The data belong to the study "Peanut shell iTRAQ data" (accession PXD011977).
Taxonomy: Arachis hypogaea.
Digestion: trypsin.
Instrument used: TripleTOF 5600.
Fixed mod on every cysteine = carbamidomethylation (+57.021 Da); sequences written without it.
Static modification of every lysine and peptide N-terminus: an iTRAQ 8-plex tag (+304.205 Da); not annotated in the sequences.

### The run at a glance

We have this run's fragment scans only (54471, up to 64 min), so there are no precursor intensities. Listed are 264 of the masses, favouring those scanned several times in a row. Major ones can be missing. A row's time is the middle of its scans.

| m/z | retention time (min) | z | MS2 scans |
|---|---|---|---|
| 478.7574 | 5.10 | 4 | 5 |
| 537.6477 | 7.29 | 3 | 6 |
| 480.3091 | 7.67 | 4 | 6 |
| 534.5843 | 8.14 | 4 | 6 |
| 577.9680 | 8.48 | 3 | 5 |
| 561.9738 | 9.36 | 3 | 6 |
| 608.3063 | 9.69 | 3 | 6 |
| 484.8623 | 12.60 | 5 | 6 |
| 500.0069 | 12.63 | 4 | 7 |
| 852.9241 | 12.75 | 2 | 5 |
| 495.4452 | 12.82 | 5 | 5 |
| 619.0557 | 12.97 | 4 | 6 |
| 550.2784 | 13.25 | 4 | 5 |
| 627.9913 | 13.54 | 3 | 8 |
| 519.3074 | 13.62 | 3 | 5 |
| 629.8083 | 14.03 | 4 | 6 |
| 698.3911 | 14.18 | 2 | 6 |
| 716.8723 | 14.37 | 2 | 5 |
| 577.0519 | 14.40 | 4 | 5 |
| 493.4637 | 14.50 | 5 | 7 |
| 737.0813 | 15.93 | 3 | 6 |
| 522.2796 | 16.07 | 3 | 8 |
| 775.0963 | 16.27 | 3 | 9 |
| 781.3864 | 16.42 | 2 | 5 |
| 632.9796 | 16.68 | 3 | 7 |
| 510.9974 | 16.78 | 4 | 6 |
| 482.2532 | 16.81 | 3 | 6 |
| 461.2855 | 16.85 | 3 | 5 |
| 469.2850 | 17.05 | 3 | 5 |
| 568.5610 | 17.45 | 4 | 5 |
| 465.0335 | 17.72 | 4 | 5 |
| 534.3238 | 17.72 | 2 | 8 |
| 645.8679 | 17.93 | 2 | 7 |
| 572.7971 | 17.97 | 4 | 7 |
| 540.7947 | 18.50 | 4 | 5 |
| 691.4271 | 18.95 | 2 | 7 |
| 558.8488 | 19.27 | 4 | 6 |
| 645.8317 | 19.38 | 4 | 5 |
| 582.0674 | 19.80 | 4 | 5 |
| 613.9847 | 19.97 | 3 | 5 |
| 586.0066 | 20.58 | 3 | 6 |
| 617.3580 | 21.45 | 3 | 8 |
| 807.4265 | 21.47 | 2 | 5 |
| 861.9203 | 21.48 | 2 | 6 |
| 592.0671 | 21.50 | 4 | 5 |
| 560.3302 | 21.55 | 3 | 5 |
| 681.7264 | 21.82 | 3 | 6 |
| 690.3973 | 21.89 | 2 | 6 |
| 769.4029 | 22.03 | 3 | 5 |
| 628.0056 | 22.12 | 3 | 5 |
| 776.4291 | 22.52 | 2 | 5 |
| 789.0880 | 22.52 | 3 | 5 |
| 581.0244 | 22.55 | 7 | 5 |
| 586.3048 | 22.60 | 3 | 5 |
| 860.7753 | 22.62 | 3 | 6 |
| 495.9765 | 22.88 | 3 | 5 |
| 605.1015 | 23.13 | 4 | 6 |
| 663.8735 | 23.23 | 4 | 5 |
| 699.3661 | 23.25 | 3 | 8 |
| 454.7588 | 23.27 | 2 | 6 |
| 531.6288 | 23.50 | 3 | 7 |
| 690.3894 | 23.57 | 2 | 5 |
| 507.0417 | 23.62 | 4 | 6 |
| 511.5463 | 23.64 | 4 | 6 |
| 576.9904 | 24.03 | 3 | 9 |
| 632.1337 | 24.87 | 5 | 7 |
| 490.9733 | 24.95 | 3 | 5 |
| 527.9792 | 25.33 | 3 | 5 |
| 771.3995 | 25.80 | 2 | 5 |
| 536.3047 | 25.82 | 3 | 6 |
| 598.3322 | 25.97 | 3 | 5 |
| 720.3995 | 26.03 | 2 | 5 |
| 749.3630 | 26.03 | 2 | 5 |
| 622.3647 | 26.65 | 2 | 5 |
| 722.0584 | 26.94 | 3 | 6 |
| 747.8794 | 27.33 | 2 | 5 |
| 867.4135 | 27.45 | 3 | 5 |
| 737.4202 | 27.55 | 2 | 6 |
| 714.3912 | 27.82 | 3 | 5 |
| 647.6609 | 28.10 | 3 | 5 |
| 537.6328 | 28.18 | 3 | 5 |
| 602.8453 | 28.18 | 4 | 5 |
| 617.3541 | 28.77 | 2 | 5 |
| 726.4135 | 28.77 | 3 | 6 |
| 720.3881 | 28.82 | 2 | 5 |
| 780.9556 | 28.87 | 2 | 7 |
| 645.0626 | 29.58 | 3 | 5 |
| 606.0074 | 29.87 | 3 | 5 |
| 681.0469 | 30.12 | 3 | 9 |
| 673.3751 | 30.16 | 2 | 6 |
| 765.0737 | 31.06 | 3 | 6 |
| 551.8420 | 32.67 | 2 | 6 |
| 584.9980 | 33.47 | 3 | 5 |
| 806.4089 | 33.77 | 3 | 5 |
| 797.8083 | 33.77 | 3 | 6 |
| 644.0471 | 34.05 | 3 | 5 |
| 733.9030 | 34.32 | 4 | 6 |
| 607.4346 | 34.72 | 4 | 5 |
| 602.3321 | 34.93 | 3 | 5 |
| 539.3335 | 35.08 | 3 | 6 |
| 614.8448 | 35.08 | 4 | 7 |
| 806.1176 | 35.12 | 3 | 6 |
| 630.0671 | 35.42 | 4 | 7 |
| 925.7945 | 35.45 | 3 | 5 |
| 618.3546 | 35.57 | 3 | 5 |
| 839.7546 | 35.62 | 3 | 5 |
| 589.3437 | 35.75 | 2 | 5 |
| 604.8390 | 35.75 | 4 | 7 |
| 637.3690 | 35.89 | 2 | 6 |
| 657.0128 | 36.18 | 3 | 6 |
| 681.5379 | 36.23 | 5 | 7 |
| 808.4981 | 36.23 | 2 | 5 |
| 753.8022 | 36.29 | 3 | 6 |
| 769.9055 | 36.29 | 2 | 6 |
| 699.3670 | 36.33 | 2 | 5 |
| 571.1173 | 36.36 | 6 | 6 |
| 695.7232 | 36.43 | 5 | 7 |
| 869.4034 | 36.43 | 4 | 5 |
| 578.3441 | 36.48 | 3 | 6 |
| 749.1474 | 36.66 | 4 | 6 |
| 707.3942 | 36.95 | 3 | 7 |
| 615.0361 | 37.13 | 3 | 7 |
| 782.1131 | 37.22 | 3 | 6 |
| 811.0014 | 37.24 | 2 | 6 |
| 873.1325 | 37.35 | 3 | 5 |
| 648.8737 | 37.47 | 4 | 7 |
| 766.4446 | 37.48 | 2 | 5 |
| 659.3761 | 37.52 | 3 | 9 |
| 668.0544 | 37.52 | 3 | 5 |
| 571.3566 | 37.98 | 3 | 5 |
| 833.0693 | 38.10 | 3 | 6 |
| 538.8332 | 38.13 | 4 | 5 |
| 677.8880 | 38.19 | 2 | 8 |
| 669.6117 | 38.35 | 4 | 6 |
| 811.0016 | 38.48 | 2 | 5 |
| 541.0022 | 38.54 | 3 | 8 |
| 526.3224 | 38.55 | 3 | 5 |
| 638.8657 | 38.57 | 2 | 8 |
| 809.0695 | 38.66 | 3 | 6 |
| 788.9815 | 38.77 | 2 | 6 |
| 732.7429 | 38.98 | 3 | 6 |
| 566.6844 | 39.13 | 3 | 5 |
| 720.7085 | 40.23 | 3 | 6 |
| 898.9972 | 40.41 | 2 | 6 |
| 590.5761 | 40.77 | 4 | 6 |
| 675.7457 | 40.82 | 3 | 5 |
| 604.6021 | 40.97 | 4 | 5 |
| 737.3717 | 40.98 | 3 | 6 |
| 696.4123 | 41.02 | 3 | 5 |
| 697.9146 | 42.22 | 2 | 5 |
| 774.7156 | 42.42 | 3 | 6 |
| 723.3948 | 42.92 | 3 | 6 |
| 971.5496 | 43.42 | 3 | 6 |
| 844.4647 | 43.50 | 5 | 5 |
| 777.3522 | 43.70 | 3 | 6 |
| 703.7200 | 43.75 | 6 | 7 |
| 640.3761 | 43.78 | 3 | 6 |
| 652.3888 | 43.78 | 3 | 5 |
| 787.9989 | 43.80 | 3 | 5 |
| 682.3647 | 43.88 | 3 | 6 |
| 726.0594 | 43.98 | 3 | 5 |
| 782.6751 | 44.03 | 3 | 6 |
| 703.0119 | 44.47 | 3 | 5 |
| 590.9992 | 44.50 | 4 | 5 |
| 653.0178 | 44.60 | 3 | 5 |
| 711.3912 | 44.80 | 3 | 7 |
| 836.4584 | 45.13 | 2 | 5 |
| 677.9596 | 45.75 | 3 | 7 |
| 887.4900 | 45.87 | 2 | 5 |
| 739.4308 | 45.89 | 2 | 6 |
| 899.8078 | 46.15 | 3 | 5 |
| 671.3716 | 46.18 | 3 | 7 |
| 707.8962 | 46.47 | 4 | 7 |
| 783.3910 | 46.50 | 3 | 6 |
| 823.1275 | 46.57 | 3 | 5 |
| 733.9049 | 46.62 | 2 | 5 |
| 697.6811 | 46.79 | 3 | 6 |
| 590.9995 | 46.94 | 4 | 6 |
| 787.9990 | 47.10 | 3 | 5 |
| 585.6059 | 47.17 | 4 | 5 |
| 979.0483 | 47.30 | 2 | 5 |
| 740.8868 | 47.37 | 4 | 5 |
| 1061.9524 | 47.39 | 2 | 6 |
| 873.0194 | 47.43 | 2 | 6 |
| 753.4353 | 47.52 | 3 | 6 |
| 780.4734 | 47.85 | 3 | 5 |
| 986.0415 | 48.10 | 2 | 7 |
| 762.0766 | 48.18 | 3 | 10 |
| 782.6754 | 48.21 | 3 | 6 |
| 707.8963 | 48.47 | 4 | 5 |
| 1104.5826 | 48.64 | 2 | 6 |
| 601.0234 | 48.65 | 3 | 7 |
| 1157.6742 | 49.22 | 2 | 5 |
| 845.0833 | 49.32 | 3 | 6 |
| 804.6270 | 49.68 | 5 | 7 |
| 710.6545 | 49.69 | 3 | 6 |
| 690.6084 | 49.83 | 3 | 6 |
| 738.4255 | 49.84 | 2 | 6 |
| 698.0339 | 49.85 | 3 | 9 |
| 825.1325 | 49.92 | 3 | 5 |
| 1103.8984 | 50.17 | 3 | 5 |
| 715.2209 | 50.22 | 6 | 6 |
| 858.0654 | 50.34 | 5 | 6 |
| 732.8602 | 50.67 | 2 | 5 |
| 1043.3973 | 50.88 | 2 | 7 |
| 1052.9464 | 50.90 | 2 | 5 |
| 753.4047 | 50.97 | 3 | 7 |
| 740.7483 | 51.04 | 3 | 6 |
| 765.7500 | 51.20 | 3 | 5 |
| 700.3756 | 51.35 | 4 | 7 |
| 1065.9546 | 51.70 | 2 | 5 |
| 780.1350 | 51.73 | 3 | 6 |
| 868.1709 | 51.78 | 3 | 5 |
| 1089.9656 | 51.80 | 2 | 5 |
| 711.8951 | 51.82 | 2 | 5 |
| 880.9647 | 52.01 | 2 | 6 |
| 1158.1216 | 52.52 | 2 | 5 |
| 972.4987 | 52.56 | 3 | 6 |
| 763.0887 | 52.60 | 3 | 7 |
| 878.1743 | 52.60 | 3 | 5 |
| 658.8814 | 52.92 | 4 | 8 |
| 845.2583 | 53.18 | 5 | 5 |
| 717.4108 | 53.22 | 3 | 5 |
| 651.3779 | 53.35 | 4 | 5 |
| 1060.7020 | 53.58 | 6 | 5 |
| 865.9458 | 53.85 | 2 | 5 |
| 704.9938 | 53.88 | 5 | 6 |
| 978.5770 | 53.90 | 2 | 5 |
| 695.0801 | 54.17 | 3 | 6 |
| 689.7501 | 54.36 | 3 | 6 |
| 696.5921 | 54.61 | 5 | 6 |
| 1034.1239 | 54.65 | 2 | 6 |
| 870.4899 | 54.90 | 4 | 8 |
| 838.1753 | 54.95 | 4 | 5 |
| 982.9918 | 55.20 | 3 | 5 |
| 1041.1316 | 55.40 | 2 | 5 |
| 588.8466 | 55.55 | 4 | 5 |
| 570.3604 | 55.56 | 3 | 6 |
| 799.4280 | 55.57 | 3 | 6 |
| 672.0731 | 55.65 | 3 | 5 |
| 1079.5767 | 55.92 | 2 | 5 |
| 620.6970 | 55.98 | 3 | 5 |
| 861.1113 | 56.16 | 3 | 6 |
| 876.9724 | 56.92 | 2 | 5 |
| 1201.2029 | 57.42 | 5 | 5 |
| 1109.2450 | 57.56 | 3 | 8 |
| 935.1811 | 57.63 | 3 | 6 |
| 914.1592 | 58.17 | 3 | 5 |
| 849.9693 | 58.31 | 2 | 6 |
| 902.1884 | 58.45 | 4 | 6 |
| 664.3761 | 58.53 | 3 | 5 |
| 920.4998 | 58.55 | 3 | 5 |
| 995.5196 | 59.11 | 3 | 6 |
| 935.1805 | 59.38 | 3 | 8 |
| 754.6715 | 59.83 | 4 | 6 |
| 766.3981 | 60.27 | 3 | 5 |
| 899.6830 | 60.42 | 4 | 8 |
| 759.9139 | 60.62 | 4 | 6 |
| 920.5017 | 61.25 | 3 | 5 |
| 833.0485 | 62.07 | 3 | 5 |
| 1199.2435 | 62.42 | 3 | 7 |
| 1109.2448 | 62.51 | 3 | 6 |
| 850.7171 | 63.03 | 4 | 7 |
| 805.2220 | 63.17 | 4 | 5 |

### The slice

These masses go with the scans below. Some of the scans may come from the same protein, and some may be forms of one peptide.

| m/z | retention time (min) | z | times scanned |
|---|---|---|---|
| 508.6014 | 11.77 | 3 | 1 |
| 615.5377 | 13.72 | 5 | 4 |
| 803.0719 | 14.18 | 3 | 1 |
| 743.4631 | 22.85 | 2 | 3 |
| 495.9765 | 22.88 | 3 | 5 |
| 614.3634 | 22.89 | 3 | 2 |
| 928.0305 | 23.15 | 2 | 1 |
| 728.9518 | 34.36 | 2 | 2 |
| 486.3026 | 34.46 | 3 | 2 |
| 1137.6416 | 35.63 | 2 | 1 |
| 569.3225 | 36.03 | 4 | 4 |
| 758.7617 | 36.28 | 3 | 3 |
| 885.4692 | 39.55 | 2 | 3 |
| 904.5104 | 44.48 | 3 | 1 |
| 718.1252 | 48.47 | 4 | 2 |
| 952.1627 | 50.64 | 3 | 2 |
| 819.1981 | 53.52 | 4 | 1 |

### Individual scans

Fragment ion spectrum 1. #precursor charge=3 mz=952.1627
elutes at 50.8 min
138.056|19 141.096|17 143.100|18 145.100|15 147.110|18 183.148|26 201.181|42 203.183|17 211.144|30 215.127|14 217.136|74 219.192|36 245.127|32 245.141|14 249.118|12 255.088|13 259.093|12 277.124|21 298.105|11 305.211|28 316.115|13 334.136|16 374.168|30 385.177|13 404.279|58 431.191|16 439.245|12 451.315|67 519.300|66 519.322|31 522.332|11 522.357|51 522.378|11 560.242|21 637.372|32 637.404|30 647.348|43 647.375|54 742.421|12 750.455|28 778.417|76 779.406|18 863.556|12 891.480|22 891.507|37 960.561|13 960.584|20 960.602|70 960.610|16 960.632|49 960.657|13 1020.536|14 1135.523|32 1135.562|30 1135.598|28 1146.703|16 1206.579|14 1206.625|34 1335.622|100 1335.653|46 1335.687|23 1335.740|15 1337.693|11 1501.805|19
Assignments:
451.315	y1 +K
522.357	y2 +A
637.372	y3 +D
750.455	y4 +L
863.556	y5 +L
960.602	y6 +P
404.279	b1 +V
519.300	b2 +N[Deamidated]
647.375	b3 +Q
778.417	b4 +M
891.480	b5 +I
1020.536	b6 +E
1135.562	b7 +D
1206.579	b8 +A
1335.653	b9 +E
1501.805	y11-H2O
298.105	int EDA-H2O
316.115	int EDA
374.168	int EPF
431.191	int PFEG
305.211	intact tag
Sequence: VN[Deamidated]QMIEDAEPFEGEPLLDAK (0.95)
Source protein: Elongation factor 1-gamma (Ahy_B08g089274, A0A444XX41)

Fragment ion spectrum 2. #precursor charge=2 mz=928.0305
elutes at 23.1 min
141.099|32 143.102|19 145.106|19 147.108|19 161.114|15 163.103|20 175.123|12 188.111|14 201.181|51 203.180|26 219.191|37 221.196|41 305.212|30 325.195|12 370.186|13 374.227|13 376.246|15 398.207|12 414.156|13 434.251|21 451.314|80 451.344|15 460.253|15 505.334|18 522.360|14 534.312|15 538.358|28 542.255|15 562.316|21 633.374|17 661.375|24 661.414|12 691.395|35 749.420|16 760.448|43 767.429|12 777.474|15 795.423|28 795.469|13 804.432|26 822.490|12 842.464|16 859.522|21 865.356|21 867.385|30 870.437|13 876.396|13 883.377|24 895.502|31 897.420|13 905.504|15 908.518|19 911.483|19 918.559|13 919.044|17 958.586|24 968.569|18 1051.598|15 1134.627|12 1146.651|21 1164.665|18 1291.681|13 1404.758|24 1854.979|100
Assignments:
451.314	y1 +K
822.490	y4 +EEI
1051.598	y6 +TQ
1164.665	y7 +I
505.334	b2 +SL
691.395	b4 +AD
1291.681	b9
1404.758	b10 +I
1146.651	y7-H2O
919.044	precursor-H2O 2+
305.212	intact tag
Sequence: SLADITQEEIK (0.99)
Source protein: Inositol-tetrakisphosphate 1-kinase (Ahy_B01g054801, A0A445AUB9)

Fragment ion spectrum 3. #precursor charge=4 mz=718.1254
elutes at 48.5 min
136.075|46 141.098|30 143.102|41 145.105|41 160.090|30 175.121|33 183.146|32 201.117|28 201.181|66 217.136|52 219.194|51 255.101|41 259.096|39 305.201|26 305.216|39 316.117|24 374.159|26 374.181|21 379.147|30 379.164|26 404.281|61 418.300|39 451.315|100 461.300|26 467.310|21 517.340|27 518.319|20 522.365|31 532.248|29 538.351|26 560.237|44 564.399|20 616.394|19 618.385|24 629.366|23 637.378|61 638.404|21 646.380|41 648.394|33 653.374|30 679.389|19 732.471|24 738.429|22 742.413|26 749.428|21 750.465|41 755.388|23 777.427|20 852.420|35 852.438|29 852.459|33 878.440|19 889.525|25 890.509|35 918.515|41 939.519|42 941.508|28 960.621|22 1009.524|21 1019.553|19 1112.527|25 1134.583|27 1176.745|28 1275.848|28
Assignments:
451.315	y1 +K
522.365	y2 +A
637.378	y3 +D
750.465	y4 +L
960.621	y6 +PL
404.281	b1 +V
518.319	b2 +N
646.380	b3 +Q
777.427	b4 +M
890.509	b5 +I
1019.553	b6 +E
1134.583	b7 +D
629.366	b3-NH3
618.385	a3
749.428	a4
316.117	int EDA
Sequence: VNQMIEDAEP[Oxidation]FEGEPLLDAK (0.45); alternatively VNQMIEDAEPFEGEP[Oxidation]LLDAK (0.45); alternatively VNQM[Oxidation]IEDAEPFEGEPLLDAK (0.05)
The peaks do not settle the modification site.
Source protein: Elongation factor 1-gamma (Ahy_B08g089274, A0A444XX41)

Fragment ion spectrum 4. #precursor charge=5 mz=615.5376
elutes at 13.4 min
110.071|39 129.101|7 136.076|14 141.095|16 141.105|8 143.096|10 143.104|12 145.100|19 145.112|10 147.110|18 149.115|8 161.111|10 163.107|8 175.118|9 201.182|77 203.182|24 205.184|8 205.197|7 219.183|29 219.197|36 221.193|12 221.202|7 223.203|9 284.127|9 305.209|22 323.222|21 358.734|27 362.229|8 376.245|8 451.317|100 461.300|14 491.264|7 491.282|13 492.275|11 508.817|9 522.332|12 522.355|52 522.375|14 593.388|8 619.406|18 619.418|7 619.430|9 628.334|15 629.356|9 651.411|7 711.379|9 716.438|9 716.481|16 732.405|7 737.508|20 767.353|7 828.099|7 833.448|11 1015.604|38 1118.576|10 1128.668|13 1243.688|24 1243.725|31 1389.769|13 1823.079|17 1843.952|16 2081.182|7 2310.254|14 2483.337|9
Assignments:
451.317	y1 +K
376.245	b1 +A
1015.604	b7
1389.769	b10 +LNM[Oxidation]
Sequence: AVRGIVDLNM[Oxidation]GFVCQLLQCQK (0.55)
Source protein: Protein-tyrosine-phosphatase MKP1 (Ahy_B01g055898, A0A445AXG7), if the peptide is right

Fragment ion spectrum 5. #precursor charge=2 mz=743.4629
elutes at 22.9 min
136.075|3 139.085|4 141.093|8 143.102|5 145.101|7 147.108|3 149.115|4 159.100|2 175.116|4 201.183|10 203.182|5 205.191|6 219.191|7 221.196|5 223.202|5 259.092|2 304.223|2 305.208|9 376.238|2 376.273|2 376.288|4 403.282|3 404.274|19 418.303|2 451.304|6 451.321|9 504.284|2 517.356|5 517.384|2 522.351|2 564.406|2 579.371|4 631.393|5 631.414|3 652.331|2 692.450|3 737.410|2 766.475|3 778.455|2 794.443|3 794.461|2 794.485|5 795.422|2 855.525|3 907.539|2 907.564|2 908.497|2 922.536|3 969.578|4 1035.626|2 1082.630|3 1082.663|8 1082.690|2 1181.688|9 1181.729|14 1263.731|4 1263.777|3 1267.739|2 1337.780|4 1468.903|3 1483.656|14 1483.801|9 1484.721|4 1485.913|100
Assignments:
451.321	y1 +K
579.371	y2 +Q
692.450	y3 +L
855.525	y4 +Y
969.578	y5 +N
1082.663	y6 +I
404.274	b1 +V
517.356	b2 +I
631.414	b3 +N
794.461	b4 +Y
907.564	b5 +L
1035.626	b6 +Q
376.288	a1
766.475	a4
136.075	imm(Y)
Sequence: VINYLQK (0.99)
Source protein: Germin-like protein (Ahy_A06g027602, A0A445CP63)

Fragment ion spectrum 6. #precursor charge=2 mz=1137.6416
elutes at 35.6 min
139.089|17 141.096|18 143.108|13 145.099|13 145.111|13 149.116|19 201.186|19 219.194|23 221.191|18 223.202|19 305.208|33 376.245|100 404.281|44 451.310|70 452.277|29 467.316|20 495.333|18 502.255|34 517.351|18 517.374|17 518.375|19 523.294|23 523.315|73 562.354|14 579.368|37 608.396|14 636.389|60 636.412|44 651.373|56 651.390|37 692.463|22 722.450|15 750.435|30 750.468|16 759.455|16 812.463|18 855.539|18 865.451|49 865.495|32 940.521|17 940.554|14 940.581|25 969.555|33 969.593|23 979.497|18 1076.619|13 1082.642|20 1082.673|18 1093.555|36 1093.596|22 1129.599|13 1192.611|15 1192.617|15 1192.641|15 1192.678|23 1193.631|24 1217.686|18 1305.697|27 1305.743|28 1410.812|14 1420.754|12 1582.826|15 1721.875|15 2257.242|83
Compared with scan 5, this peptide measures about 788.36 Da heavier. Recurring here: scan 5's y1, y2, y3, y4 and y6. Shifted by that mass: that scan's b1 to 1192.617 (b8 here), b2 to 1305.697 (b9 here), b4 to 1582.826 (b11 here).
Assignments:
451.310	y1 +K
579.368	y2 +Q
692.463	y3 +L
855.539	y4 +Y
969.555	y5 +N
1082.642	y6 +I
812.463	y11 2+
376.245	b1 +A
523.315	b2 +F
651.373	b3 +Q
750.435	b4 +V
865.451	b5 +D
979.497	b6 +N
1093.555	b7 +N
1192.617	b8 +V
1305.697	b9 +I
1582.826	b11 +NY
562.354	y2-NH3
495.333	a2
722.450	a4
305.208	intact tag
Sequence: AFQVDNNVINYLQK (0.99)
Source protein: Germin-like protein (Ahy_A06g027602, A0A445CP63)

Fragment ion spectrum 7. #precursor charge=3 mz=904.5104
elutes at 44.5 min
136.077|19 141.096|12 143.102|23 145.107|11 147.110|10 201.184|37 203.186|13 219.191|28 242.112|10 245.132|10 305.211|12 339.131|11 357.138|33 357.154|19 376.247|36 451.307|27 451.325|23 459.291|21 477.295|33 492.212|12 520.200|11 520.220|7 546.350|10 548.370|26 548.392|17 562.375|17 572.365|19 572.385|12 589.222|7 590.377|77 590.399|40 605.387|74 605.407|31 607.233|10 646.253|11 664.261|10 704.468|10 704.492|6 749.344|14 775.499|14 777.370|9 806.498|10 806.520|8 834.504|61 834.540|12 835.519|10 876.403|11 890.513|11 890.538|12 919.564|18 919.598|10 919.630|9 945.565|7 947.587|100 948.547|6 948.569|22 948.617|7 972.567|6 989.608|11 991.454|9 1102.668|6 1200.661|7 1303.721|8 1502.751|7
Assignments: nothing assigned
Sequence: not identified

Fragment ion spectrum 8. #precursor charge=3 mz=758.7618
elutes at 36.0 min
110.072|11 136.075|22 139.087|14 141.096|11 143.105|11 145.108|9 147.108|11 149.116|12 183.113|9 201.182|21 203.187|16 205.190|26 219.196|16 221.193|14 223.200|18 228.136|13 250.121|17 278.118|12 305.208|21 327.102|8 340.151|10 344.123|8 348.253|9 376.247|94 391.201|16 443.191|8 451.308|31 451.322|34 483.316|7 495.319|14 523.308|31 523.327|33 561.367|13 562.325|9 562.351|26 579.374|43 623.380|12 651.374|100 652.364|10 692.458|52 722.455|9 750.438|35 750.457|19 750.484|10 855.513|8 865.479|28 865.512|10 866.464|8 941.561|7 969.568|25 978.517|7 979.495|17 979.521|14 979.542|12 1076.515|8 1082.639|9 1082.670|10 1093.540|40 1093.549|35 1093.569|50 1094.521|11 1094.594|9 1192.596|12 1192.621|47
Same neutral mass as scan 6, in a different charge state and at about the same time. Recurring here: that scan's b3, b4, b7, b8, y2, y3, y5 and y6.
Assignments:
451.322	y1 +K
579.374	y2 +Q
692.458	y3 +L
855.513	y4 +Y
969.568	y5 +N
1082.639	y6 +I
376.247	b1 +A
523.327	b2 +F
651.374	b3 +Q
750.438	b4 +V
865.479	b5 +D
979.521	b6 +N
1093.549	b7 +N
1192.621	b8 +V
561.367	y2-H2O
562.351	y2-NH3
1076.515	b7-NH3
348.253	a1
495.319	a2
623.380	a3
136.075	imm(Y)
305.208	intact tag
Sequence: AFQVDNNVINYLQK (0.99)
Source protein: Germin-like protein (Ahy_A06g027602, A0A445CP63)

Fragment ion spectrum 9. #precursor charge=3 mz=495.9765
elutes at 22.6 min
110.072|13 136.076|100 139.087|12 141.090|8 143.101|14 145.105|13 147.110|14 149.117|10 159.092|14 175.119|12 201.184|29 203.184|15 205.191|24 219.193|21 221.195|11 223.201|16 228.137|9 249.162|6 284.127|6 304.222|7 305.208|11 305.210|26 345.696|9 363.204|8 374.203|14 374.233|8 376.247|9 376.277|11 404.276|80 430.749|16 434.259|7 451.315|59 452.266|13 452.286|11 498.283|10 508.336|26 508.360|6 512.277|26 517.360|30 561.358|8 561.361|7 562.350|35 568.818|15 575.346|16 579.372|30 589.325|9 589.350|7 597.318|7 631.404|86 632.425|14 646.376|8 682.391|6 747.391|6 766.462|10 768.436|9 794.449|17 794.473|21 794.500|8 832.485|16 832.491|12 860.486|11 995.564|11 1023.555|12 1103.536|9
The same neutral mass as scan 5, at another charge and at about the same time. Recurring here: that scan's b1, b2, b3, b4, y1 and y2.
Assignments:
451.315	y1 +K
579.372	y2 +Q
404.276	b1 +V
517.360	b2 +I
631.404	b3 +N
794.473	b4 +Y
561.361	y2-H2O
562.350	y2-NH3
136.076	imm(Y)
305.210	intact tag
Sequence: VINYLQK (0.99)
Source protein: Germin-like protein (Ahy_A06g027602, A0A445CP63)

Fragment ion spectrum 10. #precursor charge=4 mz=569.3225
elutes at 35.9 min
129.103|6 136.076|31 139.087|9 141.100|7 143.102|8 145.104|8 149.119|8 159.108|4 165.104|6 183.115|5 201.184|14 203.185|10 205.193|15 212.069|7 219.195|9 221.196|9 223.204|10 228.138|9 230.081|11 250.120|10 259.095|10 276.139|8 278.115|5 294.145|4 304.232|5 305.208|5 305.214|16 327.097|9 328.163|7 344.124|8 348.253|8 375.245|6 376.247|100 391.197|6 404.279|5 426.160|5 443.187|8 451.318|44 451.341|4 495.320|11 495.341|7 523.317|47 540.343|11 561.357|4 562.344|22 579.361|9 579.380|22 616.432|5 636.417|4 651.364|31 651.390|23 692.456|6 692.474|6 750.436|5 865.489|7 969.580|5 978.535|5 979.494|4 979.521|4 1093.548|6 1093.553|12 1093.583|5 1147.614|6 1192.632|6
The same neutral mass as scan 8, at another charge and at about the same time. The peaks in common include that scan's b5, b6, b7, b8, y1, y2, y3 and y5.
Assignments:
451.318	y1 +K
579.380	y2 +Q
692.456	y3 +L
969.580	y5 +NY
376.247	b1 +A
523.317	b2 +F
651.364	b3 +Q
750.436	b4 +V
865.489	b5 +D
979.521	b6 +N
1093.553	b7 +N
1192.632	b8 +V
562.344	y2-NH3
348.253	a1
495.320	a2
250.120	int NY-CO
278.115	int NY
328.163	int NNV
391.197	int INY
443.187	int VDNN
136.076	imm(Y)
305.214	intact tag
Sequence: AFQVDNNVINYLQK (0.99)
Source protein: Germin-like protein (Ahy_A06g027602, A0A445CP63)

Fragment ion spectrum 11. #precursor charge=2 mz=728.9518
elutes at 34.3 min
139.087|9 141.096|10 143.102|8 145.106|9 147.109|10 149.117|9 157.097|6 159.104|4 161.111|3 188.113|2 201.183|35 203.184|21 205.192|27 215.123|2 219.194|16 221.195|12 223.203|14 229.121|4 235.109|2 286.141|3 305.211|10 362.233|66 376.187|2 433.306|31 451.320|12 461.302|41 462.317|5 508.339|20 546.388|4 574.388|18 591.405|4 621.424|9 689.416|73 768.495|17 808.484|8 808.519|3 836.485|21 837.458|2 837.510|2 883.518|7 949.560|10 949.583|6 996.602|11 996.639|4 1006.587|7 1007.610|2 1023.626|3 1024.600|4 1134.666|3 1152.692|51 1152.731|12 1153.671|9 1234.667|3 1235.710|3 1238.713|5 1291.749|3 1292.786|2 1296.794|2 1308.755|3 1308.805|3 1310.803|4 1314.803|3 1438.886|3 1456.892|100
Assignments:
451.320	y1 +K
508.339	y2 +G
621.424	y3 +L
768.495	y4 +F
883.518	y5 +D
996.602	y6 +L
362.233	b1 +G
461.302	b2 +V
574.388	b3 +L
689.416	b4 +D
836.485	b5 +F
949.560	b6 +L
1006.587	b7 +G
433.306	a2
546.388	a3
808.484	a5
1456.892	precursor
376.187	int LDF
305.211	intact tag
Sequence: GVLDFLGK (0.99)
Source protein: Dehydrin (Ahy_A07g036249, A0A445CFL9)

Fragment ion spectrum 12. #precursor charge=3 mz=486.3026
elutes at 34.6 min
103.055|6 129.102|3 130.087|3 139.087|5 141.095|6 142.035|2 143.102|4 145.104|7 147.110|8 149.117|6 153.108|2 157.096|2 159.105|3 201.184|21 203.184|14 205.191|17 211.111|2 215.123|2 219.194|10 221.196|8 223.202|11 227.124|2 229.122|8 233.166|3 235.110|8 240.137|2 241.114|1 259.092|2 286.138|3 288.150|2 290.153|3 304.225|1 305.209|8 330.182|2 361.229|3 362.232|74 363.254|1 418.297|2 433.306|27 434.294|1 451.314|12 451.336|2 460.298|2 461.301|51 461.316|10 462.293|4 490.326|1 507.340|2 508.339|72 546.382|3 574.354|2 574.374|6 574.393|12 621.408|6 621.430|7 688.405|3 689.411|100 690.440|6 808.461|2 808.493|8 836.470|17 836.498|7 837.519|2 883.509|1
The same neutral mass as scan 11, at another charge and at about the same time. Shared peaks include that scan's b2, b3, b4, b5, y1, y2, y3 and y5.
Assignments:
451.314	y1 +K
508.339	y2 +G
621.430	y3 +L
883.509	y5 +DF
362.232	b1 +G
461.301	b2 +V
574.393	b3 +L
689.411	b4 +D
836.470	b5 +F
434.294	y1-NH3
490.326	y2-H2O
433.306	a2
546.382	a3
305.209	intact tag
Sequence: GVLDFLGK (0.99)
Source protein: Dehydrin (Ahy_A07g036249, A0A445CFL9)

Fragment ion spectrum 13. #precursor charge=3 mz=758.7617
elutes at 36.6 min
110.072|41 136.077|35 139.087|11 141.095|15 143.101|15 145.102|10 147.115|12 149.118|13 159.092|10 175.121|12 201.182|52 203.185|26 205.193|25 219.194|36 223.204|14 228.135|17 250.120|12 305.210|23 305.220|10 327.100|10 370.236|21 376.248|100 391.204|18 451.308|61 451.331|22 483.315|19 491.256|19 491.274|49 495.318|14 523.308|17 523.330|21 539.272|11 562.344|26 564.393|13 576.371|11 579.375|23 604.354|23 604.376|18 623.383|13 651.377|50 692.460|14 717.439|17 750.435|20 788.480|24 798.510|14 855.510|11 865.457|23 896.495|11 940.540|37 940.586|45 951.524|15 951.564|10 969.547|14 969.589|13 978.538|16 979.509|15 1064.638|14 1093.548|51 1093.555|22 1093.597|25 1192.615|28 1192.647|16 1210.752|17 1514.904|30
Same precursor as scan 8. Shared peaks include scan 8's b4, b6, b7, b8, y2, y3, y4 and y5.
Assignments:
451.308	y1 +K
579.375	y2 +Q
692.460	y3 +L
855.510	y4 +Y
969.547	y5 +N
376.248	b1 +A
523.308	b2 +F
651.377	b3 +Q
750.435	b4 +V
865.457	b5 +D
979.509	b6 +N
1093.555	b7 +N
1192.615	b8 +V
562.344	y2-NH3
495.318	a2
623.383	a3
136.077	imm(Y)
305.210	intact tag
Sequence: AFQVDNNVINYLQK (0.99)
Source protein: Germin-like protein (Ahy_A06g027602, A0A445CP63)

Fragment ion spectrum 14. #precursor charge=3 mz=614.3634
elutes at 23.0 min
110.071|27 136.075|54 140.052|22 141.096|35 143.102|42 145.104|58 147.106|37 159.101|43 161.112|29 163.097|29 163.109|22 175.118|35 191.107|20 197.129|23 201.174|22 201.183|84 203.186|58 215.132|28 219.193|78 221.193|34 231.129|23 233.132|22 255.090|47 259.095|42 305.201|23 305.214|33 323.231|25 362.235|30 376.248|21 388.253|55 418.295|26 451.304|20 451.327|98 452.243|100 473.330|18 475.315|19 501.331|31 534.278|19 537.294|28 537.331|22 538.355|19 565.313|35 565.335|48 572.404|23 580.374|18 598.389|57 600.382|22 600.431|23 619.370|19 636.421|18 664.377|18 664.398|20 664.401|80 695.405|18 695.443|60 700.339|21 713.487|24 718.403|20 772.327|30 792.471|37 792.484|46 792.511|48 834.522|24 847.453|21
Assignments:
451.327	y1 +K
598.389	y2 +F
695.443	y3 +P
792.484	y4 +P
452.243	b1 +M[Oxidation]
565.335	b2 +L
664.401	b3 +V
834.522	b5 +IG
580.374	y2-H2O
713.487	b4-CH4SO
537.331	a2
305.214	intact tag
Sequence: M[Oxidation]LVIGSQPPFK (0.99)
Source protein: Elongation factor 1-gamma (Ahy_B08g089274, A0A444XX41)

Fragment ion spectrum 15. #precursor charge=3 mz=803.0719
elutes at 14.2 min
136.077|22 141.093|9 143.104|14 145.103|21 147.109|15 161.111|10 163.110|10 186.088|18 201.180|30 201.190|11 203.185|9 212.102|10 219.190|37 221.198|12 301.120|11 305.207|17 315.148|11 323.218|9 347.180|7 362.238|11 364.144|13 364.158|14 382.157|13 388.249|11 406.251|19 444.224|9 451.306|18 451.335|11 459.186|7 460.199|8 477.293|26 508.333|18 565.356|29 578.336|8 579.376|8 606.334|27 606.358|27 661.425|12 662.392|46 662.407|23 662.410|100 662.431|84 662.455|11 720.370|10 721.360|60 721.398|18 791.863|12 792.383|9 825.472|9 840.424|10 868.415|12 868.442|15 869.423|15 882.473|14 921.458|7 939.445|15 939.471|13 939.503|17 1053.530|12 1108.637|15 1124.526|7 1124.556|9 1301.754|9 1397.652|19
Assignments:
508.333	y2 +GK
565.356	y3 +G
662.410	y4 +P
825.472	y5 +Y
406.251	b1 +T
477.293	b2 +A
606.334	b3 +E
721.360	b4 +N[Deamidated]
868.442	b5 +F
939.471	b6 +A
1053.530	b7 +N
1124.556	b8 +A
1397.652	b11 +TGD
921.458	b6-H2O
578.336	a3
212.102	int PGG
136.077	imm(Y)
Sequence: TAEN[Deamidated]FANATGDQGYPGGK (0.99)
Source protein: Chlorophyll a-b binding protein, chloroplastic (Ahy_B10g101278, A0A444WZ23)

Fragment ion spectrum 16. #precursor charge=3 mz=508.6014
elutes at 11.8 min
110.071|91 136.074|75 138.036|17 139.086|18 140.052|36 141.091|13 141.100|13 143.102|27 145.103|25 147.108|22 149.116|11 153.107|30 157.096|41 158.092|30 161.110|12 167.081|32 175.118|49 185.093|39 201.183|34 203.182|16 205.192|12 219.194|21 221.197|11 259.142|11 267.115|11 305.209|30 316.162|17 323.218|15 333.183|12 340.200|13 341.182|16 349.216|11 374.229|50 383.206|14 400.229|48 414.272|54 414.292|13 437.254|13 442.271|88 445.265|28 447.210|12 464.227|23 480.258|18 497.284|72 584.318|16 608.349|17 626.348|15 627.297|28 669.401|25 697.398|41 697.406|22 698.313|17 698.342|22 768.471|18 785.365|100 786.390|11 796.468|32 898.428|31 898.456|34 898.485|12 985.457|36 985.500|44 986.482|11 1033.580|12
Assignments:
175.118	y1 +R
333.183	y3 +GT
464.227	y4 +M
627.297	y5 +Y
698.342	y6 +A
785.365	y7 +S
898.456	y8 +L
442.271	b1 +H
626.348	b3 +PS
158.092	y1-NH3
259.142	y2-NH3
316.162	y3-NH3
447.210	y4-NH3
608.349	b3-H2O
414.272	a1
110.071	imm(H)
136.074	imm(Y)
Sequence: HPSLSAYMGTR (0.99)
Source protein: allantoinase (Ahy_A10g051072, A0A445BBF5)

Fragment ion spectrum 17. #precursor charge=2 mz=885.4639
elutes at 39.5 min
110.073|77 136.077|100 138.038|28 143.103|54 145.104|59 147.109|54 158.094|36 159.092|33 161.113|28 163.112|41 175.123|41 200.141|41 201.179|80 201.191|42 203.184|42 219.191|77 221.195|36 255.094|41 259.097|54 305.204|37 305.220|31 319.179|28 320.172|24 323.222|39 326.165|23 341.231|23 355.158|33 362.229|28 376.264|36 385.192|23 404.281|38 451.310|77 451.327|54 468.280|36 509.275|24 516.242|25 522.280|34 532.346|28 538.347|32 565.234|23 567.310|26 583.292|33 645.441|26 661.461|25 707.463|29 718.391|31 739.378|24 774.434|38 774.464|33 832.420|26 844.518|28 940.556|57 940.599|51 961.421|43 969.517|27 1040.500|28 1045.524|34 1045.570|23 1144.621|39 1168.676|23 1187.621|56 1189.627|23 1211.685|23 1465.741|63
Assignments: nothing assigned
Sequence: unknown

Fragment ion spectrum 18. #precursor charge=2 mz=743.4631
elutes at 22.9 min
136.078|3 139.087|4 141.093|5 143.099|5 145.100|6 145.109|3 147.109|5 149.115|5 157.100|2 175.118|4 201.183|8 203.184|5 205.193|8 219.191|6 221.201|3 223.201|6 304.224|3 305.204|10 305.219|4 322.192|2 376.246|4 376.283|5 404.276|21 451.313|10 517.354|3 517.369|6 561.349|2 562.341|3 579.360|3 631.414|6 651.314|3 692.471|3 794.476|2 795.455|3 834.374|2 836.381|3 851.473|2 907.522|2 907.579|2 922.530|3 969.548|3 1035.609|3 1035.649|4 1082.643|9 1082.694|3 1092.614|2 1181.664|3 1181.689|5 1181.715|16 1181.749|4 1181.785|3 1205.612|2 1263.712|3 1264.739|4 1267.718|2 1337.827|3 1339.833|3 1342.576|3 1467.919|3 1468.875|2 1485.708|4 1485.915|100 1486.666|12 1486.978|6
The same precursor as scan 5 and at about the same time. Recurring here: that scan's b1, b2, b3, b4, b6, y1 and y6.
Assignments:
451.313	y1 +K
692.471	y3 +LQ
969.548	y5 +NY
1082.643	y6 +I
404.276	b1 +V
517.369	b2 +I
631.414	b3 +N
794.476	b4 +Y
1035.609	b6 +LQ
562.341	y2-NH3
376.283	a1
1485.915	precursor
136.078	imm(Y)
Sequence: VINYLQK (0.95)
Source protein: Germin-like protein (Ahy_A06g027602, A0A445CP63)

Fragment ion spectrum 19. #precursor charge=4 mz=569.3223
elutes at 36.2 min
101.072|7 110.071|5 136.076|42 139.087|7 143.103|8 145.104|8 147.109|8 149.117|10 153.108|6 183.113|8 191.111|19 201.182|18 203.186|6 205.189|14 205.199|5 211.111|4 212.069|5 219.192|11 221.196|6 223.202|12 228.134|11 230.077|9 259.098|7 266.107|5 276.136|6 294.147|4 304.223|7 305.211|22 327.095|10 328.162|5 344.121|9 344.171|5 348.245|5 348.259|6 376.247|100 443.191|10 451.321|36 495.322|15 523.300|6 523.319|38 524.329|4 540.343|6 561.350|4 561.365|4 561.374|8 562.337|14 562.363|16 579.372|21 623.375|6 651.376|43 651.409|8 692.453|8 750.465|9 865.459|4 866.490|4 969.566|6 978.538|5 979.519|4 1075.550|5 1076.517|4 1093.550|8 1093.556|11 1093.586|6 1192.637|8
Same precursor as scan 10 and at about the same time. Recurring here: scan 10's b3, b6, b7, b8, y1, y2, y3 and y5.
Assignments:
451.321	y1 +K
579.372	y2 +Q
692.453	y3 +L
969.566	y5 +NY
376.247	b1 +A
523.319	b2 +F
651.376	b3 +Q
865.459	b5 +VD
979.519	b6 +N
1093.556	b7 +N
1192.637	b8 +V
561.365	y2-H2O
1075.550	b7-H2O
1076.517	b7-NH3
348.259	a1
495.322	a2
623.375	a3
228.134	int QV
230.077	int DN
276.136	int FQ
328.162	int NNV
344.121	int DNN
443.191	int VDNN
101.072	imm(Q)
136.076	imm(Y)
305.211	intact tag
Sequence: AFQVDNNVINYLQK (0.99)
Source protein: Germin-like protein (Ahy_A06g027602, A0A445CP63)

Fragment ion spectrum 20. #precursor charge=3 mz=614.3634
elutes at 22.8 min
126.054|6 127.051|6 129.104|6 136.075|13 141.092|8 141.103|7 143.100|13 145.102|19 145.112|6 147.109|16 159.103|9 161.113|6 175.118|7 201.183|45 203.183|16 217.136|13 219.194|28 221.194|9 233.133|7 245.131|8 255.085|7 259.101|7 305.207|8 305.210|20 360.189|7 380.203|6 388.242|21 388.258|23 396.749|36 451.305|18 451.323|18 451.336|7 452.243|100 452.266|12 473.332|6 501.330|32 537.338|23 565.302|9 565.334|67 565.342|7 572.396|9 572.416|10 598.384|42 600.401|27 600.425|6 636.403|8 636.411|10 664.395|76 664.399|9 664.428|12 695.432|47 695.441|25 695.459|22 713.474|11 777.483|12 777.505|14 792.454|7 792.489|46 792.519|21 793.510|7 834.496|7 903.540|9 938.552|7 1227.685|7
The same precursor as scan 14 and at about the same time. Shared peaks include that scan's b1, b2, b3, y1, y2, y3 and y4.
Assignments:
451.323	y1 +K
598.384	y2 +F
695.441	y3 +P
792.489	y4 +P
396.749	y4 2+
695.432	y10 2+
452.243	b1 +M[Oxidation]
565.334	b2 +L
664.399	b3 +V
777.483	b4 +I
834.496	b5 +G
388.242	y4-NH3 2+
452.266	y5-NH3 2+
501.330	b2-CH4SO
600.401	b3-CH4SO
903.540	b6-H2O
537.338	a2
636.403	a3
305.210	intact tag
Sequence: M[Oxidation]LVIGSQPPFK (0.99)
Source protein: Elongation factor 1-gamma (Ahy_B08g089274, A0A444XX41)

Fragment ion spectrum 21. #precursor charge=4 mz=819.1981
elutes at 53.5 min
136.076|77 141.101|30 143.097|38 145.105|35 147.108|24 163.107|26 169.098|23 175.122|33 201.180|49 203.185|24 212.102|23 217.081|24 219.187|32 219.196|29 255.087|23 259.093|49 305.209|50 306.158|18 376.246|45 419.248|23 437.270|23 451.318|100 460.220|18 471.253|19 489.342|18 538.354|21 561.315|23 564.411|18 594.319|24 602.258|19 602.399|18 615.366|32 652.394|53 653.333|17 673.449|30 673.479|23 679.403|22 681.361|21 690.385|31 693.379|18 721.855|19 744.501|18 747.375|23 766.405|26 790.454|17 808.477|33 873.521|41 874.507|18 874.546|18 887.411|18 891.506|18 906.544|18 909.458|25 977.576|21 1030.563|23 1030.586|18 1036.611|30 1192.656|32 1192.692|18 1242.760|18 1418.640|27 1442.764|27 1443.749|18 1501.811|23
Assignments:
451.318	y1 +K
652.394	y3 +SN
808.477	y5 +GV
721.855	y10 2+
376.246	b1 +A
489.342	b2 +L
673.449	b4 +IA
744.501	b5 +A
873.521	b6 +E
1036.611	b7 +Y
1192.692	b9 +VG
136.076	imm(Y)
Sequence: ALIAAEYVGVQVELAPNFEM[Oxidation]GVSNK (0.90)
Source protein: Elongation factor 1-gamma (Ahy_B08g089274, A0A444XX41)

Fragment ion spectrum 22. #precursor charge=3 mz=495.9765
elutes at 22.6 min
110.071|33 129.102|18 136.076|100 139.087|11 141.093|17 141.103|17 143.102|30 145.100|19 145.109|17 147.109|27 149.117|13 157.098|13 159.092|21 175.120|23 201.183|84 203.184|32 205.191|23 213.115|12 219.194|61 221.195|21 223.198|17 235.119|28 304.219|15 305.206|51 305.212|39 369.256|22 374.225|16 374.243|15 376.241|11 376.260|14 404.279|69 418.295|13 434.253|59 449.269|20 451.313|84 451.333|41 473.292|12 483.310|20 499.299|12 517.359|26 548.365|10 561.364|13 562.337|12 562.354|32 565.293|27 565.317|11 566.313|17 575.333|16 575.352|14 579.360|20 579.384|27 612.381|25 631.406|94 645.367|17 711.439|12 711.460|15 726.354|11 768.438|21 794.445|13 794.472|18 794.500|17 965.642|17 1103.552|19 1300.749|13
The same precursor as scan 9 and at about the same time. The peaks in common include scan 9's b1, b2, b3, b4, y1 and y2.
Assignments:
451.313	y1 +K
579.384	y2 +Q
404.279	b1 +V
517.359	b2 +I
631.406	b3 +N
794.472	b4 +Y
561.364	y2-H2O
562.354	y2-NH3
136.076	imm(Y)
305.212	intact tag
Sequence: VINYLQK (0.99)
Source protein: Germin-like protein (Ahy_A06g027602, A0A445CP63)

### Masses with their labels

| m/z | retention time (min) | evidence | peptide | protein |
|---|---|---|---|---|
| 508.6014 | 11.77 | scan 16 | HPSLSAYMGTR | allantoinase (A0A445BBF5) |
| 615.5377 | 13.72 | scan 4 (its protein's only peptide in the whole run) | AVRGIVDLNM[Oxidation]GFVCQLLQCQK (uncertain) | Protein-tyrosine-phosphatase MKP1 (A0A445AXG7), if the peptide is right (rests on one peptide) |
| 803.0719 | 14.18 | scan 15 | TAEN[Deamidated]FANATGDQGYPGGK | Chlorophyll a-b binding protein, chloroplastic (A0A444WZ23) |
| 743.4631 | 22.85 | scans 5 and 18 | VINYLQK | Germin-like protein (A0A445CP63) |
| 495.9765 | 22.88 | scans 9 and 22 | VINYLQK | Germin-like protein (A0A445CP63) |
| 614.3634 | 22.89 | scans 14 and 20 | M[Oxidation]LVIGSQPPFK | Elongation factor 1-gamma (A0A444XX41) |
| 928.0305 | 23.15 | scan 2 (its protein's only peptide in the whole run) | SLADITQEEIK | Inositol-tetrakisphosphate 1-kinase (A0A445AUB9) (rests on one peptide) |
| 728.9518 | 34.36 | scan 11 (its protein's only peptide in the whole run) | GVLDFLGK | Dehydrin (A0A445CFL9) (rests on one peptide) |
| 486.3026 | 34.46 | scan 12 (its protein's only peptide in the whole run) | GVLDFLGK | Dehydrin (A0A445CFL9) (rests on one peptide) |
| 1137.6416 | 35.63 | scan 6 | AFQVDNNVINYLQK | Germin-like protein (A0A445CP63) |
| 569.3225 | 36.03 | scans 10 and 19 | AFQVDNNVINYLQK | Germin-like protein (A0A445CP63) |
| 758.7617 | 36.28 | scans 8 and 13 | AFQVDNNVINYLQK | Germin-like protein (A0A445CP63) |
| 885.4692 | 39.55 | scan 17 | unlabelled | - |
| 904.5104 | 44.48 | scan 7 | unlabelled | - |
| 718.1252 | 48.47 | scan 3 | VNQMIEDAEP[Oxidation]FEGEPLLDAK (site uncertain) | Elongation factor 1-gamma (A0A444XX41) |
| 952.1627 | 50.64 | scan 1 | VN[Deamidated]QMIEDAEPFEGEPLLDAK | Elongation factor 1-gamma (A0A444XX41) |
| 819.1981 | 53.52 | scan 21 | ALIAAEYVGVQVELAPNFEM[Oxidation]GVSNK | Elongation factor 1-gamma (A0A444XX41) |

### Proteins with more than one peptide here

- Scans 1, 3, 14, 20 and 21: 3 peptides of Elongation factor 1-gamma (Ahy_B08g089274, A0A444XX41). These scans cover residues 41-65, 371-381 and 423-442 of its 445 residues.
- Scans 5, 6, 8, 9, 10, 13, 18, 19 and 22: 2 peptides of Germin-like protein (Ahy_A06g027602, A0A445CP63). These scans cover residues 226-239 of its 246 residues.